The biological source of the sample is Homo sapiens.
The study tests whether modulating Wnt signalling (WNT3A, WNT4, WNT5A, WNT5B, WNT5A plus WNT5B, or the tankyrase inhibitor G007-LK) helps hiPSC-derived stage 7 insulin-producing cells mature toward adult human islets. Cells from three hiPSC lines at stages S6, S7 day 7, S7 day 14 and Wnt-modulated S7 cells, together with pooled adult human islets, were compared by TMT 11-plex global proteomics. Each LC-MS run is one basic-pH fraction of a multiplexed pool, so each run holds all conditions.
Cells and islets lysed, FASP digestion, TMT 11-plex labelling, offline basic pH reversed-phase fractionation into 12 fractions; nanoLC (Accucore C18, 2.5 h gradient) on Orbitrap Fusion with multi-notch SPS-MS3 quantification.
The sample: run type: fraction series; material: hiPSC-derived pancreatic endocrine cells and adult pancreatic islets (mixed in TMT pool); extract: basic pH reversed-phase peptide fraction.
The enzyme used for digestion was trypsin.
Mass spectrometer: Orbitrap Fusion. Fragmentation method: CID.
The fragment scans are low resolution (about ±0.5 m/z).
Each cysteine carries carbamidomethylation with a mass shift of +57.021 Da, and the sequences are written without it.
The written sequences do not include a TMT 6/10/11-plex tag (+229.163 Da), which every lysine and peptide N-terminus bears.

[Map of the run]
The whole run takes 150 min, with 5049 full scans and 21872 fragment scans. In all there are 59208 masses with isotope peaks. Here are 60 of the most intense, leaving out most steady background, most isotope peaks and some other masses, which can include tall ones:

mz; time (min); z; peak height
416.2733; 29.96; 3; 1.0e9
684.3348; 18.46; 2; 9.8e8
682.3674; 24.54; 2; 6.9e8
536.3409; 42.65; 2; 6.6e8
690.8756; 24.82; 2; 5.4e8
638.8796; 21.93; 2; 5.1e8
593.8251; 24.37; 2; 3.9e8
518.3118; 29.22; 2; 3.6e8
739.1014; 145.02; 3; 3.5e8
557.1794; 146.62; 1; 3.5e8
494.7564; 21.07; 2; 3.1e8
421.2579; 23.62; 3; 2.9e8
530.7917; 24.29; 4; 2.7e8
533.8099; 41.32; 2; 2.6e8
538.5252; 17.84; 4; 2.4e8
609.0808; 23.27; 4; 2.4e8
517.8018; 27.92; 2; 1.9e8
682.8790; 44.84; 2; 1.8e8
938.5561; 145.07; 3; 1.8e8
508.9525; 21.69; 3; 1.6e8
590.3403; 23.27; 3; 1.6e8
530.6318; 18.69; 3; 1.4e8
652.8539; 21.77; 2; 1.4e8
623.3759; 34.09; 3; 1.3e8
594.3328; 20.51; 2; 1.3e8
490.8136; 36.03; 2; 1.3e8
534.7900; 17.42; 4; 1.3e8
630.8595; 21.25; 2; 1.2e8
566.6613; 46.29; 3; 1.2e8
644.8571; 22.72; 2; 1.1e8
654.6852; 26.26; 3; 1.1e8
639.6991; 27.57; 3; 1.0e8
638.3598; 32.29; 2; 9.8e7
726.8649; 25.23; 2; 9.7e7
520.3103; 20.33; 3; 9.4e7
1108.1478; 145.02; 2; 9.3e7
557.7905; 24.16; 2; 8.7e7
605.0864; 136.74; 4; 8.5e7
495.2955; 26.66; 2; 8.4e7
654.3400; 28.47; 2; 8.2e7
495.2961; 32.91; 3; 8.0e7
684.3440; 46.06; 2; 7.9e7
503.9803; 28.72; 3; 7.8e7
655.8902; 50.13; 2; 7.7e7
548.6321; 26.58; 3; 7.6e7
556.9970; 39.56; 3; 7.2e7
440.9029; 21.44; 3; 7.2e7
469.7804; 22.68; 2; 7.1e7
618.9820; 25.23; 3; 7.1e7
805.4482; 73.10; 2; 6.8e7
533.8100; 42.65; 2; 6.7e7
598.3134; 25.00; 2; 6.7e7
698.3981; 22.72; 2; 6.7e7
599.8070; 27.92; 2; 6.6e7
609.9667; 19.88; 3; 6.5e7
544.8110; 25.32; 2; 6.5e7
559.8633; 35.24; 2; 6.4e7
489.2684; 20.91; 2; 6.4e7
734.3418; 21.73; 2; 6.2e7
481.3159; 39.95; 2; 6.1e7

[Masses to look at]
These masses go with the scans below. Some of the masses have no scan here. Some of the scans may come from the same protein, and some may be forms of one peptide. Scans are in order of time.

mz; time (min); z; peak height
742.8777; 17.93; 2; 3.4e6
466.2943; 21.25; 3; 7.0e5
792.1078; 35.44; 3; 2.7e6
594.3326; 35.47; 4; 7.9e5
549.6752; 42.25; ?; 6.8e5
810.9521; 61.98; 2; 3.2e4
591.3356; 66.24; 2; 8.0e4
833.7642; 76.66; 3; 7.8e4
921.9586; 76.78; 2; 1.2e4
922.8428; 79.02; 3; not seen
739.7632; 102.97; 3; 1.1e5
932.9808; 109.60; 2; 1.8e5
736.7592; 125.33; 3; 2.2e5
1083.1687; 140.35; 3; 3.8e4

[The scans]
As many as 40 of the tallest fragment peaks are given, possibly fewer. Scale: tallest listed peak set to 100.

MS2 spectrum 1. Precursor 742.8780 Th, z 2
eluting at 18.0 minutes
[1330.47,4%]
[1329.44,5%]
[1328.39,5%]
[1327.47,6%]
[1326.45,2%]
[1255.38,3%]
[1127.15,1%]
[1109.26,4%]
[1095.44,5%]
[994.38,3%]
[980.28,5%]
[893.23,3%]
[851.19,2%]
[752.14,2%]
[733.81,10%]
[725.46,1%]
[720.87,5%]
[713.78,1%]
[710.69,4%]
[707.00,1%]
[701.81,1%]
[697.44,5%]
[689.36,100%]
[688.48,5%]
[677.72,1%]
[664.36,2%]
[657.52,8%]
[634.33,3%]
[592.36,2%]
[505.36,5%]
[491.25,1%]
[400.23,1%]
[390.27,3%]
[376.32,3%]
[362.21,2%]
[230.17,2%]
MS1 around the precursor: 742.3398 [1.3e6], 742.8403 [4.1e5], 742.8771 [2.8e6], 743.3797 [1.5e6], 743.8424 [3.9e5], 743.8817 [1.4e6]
Best match: CTTCVEEK
Chance of being right: 99%
Protein: Claudin-6 (CLDN6, P56747)
Identified fragments: 733.81 (parent-H2O²⁺); 1095.44 (y7); 980.28 (b6); 505.36 (y2); 1109.26 (b7); 994.38 (y6); 376.32 (y1); 634.33 (y3); 893.23 (y5); 390.27 (b1); 851.19 (b5); 752.14 (b4)

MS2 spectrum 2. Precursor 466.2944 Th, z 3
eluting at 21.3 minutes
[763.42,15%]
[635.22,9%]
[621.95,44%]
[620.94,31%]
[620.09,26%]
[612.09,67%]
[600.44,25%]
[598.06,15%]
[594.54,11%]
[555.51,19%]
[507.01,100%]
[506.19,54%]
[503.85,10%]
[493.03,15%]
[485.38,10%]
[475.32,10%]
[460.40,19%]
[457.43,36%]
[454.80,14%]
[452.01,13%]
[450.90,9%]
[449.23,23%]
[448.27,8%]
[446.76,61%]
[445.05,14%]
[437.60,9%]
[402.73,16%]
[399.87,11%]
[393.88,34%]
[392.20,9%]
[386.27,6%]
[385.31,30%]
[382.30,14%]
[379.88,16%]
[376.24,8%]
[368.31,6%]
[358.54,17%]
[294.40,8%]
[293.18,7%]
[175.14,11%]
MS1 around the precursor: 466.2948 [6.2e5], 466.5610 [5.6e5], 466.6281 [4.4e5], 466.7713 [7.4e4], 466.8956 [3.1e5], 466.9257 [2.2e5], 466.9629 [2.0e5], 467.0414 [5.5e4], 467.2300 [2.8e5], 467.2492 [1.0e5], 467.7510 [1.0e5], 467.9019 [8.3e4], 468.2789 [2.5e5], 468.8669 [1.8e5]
Best match: KQAPEPLR
Chance of being right: 98%
Protein: Nestin (NES, P48681)
Identified fragments: 507.01 (b5²⁺); 612.09 (b7²⁺); 393.88 (b3²⁺); 385.31 (y3); 555.51 (b6²⁺); 460.40 (parent-H2O³⁺); 358.54 (b2²⁺); 175.14 (y1); 294.40 (b1²⁺); 368.31 (y3-NH3); 386.27 (y3 isotope)

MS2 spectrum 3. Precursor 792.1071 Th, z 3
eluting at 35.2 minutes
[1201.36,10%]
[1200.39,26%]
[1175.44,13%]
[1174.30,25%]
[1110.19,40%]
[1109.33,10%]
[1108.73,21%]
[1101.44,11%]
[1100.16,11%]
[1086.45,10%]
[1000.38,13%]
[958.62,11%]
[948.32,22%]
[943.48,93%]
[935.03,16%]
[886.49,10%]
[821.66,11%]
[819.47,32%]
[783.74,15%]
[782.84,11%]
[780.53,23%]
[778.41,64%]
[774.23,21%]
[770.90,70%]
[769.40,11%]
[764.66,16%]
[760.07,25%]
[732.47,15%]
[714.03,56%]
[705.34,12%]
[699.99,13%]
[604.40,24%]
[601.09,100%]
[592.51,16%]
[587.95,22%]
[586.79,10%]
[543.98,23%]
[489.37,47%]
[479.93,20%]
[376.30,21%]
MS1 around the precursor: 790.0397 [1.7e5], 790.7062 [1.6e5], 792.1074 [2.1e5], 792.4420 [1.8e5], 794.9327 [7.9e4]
Best match: EKLEQNPEESQDIK
Chance of being right: 99%
Protein: POU domain, class 5, transcription factor 1 (POU5F1, Q01860)
Identified fragments: 601.09 (b6²⁺); 943.48 (b12²⁺); 778.41 (b9²⁺); 714.03 (b8²⁺); 489.37 (y2); 819.47 (y5); 604.40 (y3); 543.98 (b5²⁺); 587.95 (y8²⁺); 376.30 (y1); 479.93 (b4²⁺); 732.47 (y4); 699.99 (y10-H2O²⁺); 958.62 (b4); 769.40 (b9-H2O²⁺)

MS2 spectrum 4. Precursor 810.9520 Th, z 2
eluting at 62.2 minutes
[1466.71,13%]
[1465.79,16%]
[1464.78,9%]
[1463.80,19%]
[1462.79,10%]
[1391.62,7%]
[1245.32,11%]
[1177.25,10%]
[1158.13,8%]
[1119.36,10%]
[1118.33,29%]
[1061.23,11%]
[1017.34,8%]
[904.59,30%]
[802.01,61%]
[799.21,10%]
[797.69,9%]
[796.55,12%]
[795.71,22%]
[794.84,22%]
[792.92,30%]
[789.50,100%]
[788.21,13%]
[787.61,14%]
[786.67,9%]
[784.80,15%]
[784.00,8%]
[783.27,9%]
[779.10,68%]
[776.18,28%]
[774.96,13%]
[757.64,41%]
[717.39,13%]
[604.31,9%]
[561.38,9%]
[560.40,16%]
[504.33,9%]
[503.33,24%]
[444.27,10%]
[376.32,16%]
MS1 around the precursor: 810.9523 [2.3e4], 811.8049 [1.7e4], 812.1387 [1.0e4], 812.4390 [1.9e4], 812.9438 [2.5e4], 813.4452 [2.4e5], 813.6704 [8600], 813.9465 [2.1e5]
Best match: ASDSELERQK
Chance of being right: 90%
Protein: Plectin (PLEC, Q15149)
Identified fragments: 789.50 (y4); 802.01 (parent-H2O²⁺); 503.33 (b3); 376.32 (y1); 504.33 (y2)

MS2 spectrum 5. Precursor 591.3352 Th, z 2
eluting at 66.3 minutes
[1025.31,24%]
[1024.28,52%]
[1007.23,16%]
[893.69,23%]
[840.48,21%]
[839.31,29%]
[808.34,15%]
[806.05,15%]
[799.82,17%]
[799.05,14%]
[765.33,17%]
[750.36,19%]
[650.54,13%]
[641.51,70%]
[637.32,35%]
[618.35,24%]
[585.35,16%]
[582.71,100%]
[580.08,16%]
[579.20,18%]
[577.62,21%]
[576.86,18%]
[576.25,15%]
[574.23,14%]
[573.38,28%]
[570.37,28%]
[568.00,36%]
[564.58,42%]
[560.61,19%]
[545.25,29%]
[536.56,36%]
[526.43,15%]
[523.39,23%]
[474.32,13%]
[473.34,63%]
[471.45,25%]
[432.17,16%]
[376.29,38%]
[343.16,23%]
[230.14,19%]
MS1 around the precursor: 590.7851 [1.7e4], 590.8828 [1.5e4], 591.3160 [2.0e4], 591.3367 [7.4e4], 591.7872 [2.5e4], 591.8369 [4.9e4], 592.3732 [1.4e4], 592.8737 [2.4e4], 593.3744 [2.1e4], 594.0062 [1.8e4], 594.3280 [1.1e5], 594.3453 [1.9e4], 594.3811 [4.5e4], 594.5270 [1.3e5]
Best match: LQFFQNR
Chance of being right: 98%
Identified fragments: 582.71 (parent-H2O²⁺); 564.58 (y4); 839.31 (y6); 471.45 (b2); 618.35 (b3); 343.16 (b1); 893.69 (b5); 765.33 (b4)

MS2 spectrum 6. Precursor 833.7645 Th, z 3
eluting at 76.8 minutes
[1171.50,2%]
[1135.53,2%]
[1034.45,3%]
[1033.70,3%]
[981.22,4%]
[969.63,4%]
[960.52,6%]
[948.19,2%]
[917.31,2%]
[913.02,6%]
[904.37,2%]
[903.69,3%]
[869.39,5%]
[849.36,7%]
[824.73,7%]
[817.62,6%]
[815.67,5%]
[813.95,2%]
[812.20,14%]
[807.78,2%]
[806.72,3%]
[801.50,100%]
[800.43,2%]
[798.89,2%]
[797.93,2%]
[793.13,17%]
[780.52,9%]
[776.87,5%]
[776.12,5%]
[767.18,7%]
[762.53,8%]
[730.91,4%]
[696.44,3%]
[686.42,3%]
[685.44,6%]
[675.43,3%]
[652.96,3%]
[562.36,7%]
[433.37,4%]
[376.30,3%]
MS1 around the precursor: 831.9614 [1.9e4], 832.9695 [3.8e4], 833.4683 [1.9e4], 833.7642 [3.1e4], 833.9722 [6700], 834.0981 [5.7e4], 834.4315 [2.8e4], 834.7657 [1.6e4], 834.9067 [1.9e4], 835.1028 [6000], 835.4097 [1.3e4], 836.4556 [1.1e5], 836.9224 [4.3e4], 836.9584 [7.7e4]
Best match: LRVEGMTCQSCVSSIEGK
Chance of being right: 99%
Protein: Copper-transporting ATPase 2 (ATP7B, P35670)
Identified fragments: 793.13 (y12²⁺); 762.53 (y5); 562.36 (y3); 913.02 (b14²⁺); 869.39 (b13²⁺); 969.63 (b15²⁺); 433.37 (y2); 652.96 (b9²⁺); 675.43 (y4); 696.44 (b10²⁺); 376.30 (y1)

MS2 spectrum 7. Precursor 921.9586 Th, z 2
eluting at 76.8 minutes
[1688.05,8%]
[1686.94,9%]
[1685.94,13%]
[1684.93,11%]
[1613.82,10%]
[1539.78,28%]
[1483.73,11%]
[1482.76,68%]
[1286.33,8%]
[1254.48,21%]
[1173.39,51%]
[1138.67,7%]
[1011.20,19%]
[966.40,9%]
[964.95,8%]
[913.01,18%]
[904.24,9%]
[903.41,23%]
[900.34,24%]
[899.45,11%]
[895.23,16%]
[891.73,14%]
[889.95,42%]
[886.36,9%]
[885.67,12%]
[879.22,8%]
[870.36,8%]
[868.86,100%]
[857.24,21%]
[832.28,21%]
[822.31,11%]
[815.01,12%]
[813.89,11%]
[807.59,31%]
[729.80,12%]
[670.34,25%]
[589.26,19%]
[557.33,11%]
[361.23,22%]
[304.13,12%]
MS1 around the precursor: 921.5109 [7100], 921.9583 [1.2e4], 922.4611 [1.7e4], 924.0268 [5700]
Best match: MPVLPEDQDVADER
Chance of being right: 90%
Protein: Phospholipid-transporting ATPase ABCA3 (ABCA3, Q99758)
Identified fragments: 1482.76 (y13); 1173.39 (y10); 1539.78 (b12); 670.34 (b4); 361.23 (b1); 832.28 (y7); 1254.48 (b9); 589.26 (y5); 913.01 (parent-H2O²⁺); 304.13 (y2); 557.33 (b3); 1483.73 (y13 isotope); 1286.33 (y11)

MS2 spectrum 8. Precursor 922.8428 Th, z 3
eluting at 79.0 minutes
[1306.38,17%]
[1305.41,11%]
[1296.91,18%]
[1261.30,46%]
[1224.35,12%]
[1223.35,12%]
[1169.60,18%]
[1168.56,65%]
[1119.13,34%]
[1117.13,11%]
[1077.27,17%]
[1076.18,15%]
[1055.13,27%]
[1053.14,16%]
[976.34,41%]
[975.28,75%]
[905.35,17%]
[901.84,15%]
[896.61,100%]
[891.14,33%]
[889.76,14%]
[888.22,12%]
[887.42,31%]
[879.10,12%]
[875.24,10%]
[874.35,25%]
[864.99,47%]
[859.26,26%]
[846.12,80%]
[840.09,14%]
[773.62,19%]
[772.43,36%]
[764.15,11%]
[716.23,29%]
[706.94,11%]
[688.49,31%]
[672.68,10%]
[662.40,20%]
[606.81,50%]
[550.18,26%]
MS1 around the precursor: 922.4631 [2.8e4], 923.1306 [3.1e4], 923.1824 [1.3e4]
Best match: DTSKPTPGTSLFTPSEGAASK
Chance of being right: 90%
Protein: Zinc finger protein 609 (ZNF609, O15014)
Identified fragments: 896.61 (b13²⁺); 846.12 (b12²⁺); 975.28 (y8); 976.34 (y8 isotope); 772.43 (b11²⁺); 716.23 (b10²⁺); 662.40 (y5); 1053.14 (b16²⁺); 840.09 (y15²⁺); 706.94 (b10-H2O²⁺); 1117.13 (b18²⁺); 672.68 (b9²⁺)

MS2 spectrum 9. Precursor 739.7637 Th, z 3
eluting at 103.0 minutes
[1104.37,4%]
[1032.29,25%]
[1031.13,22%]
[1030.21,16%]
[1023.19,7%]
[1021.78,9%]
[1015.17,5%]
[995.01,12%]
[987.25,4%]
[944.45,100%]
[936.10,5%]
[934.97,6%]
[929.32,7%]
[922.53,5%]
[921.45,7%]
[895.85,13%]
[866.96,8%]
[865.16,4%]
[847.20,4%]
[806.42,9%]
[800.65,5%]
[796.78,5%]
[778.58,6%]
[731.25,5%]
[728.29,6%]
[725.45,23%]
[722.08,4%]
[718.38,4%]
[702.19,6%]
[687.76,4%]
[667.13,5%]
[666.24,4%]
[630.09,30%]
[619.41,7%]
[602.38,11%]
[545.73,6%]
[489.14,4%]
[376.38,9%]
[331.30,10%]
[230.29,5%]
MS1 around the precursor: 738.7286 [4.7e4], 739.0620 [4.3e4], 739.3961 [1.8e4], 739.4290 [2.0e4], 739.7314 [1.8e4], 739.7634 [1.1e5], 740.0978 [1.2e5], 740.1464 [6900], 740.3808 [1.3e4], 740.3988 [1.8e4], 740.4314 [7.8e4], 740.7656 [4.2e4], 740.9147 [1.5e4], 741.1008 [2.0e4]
Best match: TPPTMEEILKNEK
Chance of being right: 99%
Protein: NADH dehydrogenase [ubiquinone] 1 alpha subcomplex assembly factor 2 (NDUFAF2, Q8N183)
Identified fragments: 944.45 (y12²⁺); 630.09 (y12³⁺); 895.85 (y11²⁺); 602.38 (y3-NH3 or y6²⁺); 331.30 (b1); 376.38 (y1); 619.41 (y3); 731.25 (y8²⁺); 796.78 (y9²⁺); 847.20 (y10²⁺); 722.08 (y8-H2O²⁺)

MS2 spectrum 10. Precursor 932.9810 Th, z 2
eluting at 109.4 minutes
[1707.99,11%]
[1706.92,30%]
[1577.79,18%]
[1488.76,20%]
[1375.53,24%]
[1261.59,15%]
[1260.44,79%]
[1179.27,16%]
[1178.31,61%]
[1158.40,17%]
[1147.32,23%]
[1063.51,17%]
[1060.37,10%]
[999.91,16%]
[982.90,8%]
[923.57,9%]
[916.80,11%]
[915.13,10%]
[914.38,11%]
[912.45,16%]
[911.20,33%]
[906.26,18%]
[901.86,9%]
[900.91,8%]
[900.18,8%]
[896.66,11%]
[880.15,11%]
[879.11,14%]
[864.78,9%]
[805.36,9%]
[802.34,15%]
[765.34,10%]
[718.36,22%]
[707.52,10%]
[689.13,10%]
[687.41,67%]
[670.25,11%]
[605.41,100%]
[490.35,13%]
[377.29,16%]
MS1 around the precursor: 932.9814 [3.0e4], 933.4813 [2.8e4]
Best match: FIDISEEDQAAELR
Chance of being right: 99%
Protein: Eukaryotic translation initiation factor 3 subunit M (EIF3M, Q7L2H7)
Identified fragments: 605.41 (b3); 1260.44 (y11); 687.41 (y6); 1178.31 (b8); 1375.53 (y12); 1147.32 (y10); 718.36 (b4); 1488.76 (y13); 1577.79 (b12); 1063.51 (b7); 377.29 (b1); 1179.27 (b8 isotope); 802.34 (y7); 1261.59 (y11 isotope); 490.35 (b2); 914.38 (y8-NH3); 670.25 (y6-NH3); 1060.37 (y9); 805.36 (b5)

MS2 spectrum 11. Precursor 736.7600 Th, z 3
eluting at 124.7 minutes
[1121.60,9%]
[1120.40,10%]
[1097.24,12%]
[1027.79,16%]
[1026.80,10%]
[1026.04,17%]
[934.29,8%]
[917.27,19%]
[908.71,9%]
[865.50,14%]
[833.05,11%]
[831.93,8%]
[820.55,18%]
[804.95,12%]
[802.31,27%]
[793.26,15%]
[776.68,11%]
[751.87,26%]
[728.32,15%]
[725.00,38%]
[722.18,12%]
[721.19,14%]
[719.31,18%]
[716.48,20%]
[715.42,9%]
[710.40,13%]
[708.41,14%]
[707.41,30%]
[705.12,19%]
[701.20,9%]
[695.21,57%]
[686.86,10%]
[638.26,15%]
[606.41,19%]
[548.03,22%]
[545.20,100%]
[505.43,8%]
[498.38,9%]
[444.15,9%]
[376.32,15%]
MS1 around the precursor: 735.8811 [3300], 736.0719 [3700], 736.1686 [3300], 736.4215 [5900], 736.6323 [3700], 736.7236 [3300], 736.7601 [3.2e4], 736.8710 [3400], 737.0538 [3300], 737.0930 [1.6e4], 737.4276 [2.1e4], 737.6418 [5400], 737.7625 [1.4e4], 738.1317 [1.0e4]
Best match: KWISDWNLTTEK
Chance of being right: 99%
Protein: Eukaryotic translation initiation factor 3 subunit M (EIF3M, Q7L2H7)
Identified fragments: 545.20 (b5²⁺); 695.21 (b7²⁺); 707.41 (y4); 751.87 (b8²⁺); 606.41 (y3); 917.27 (b11²⁺); 820.55 (y5); 638.26 (b6²⁺); 376.32 (y1); 708.41 (y4 isotope); 444.15 (b3²⁺); 505.43 (y2)

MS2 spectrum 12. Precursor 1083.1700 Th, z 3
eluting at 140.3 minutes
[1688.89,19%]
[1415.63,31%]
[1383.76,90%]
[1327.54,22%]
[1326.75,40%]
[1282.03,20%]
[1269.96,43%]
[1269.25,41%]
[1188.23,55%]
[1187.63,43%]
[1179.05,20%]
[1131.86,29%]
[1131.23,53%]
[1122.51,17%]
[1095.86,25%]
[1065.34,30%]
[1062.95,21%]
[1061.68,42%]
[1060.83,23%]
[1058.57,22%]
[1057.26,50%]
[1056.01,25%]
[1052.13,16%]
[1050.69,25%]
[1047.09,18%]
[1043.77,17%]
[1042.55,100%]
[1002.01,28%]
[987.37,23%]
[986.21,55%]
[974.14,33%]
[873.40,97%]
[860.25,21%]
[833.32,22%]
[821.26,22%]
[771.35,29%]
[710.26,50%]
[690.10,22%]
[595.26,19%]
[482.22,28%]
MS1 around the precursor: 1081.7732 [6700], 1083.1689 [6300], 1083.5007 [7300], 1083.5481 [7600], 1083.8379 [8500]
Best match: HQLVENTDETYCIDNEALYDICFR
Chance of being right: 90%
Protein: Tubulin beta-4B chain (TUBB4B, P68371) (or a close relative)
Identified fragments: 873.40 (y6); 1383.76 (b21²⁺); 1188.23 (b18²⁺); 1131.23 (b17²⁺); 710.26 (y5); 1269.96 (b19²⁺); 974.14 (b14²⁺); 1415.63 (y11); 771.35 (b11-H2O²⁺); 482.22 (y3); 1095.86 (b16²⁺); 860.25 (b12²⁺); 1179.05 (b18-H2O²⁺); 595.26 (y4); 1122.51 (b17-H2O²⁺)

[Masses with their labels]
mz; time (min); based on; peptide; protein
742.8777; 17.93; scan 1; CTTCVEEK; CLDN6
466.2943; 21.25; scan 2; KQAPEPLR; NES
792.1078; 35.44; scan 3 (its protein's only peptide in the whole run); EKLEQNPEESQDIK; POU5F1 (rests on one peptide)
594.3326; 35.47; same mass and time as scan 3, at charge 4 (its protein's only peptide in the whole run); EKLEQNPEESQDIK; POU5F1 (rests on one peptide)
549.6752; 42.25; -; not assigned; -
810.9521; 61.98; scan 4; ASDSELERQK; PLEC
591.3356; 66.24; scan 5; LQFFQNR; -
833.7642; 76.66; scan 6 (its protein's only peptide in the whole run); LRVEGMTCQSCVSSIEGK; ATP7B (rests on one peptide)
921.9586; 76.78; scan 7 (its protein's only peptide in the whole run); MPVLPEDQDVADER; ABCA3 (rests on one peptide)
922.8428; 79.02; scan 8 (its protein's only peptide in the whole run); DTSKPTPGTSLFTPSEGAASK; ZNF609 (rests on one peptide)
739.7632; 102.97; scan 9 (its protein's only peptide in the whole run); TPPTMEEILKNEK; NDUFAF2 (rests on one peptide)
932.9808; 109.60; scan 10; FIDISEEDQAAELR; EIF3M
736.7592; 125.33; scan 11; KWISDWNLTTEK; EIF3M
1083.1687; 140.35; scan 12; HQLVENTDETYCIDNEALYDICFR; TUBB4B (or a close relative)

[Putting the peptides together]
- Scans 10 and 11: 2 peptides of Eukaryotic translation initiation factor 3 subunit M (EIF3M, Q7L2H7). These scans cover residues 6-19 and 149-160 of its 374 residues.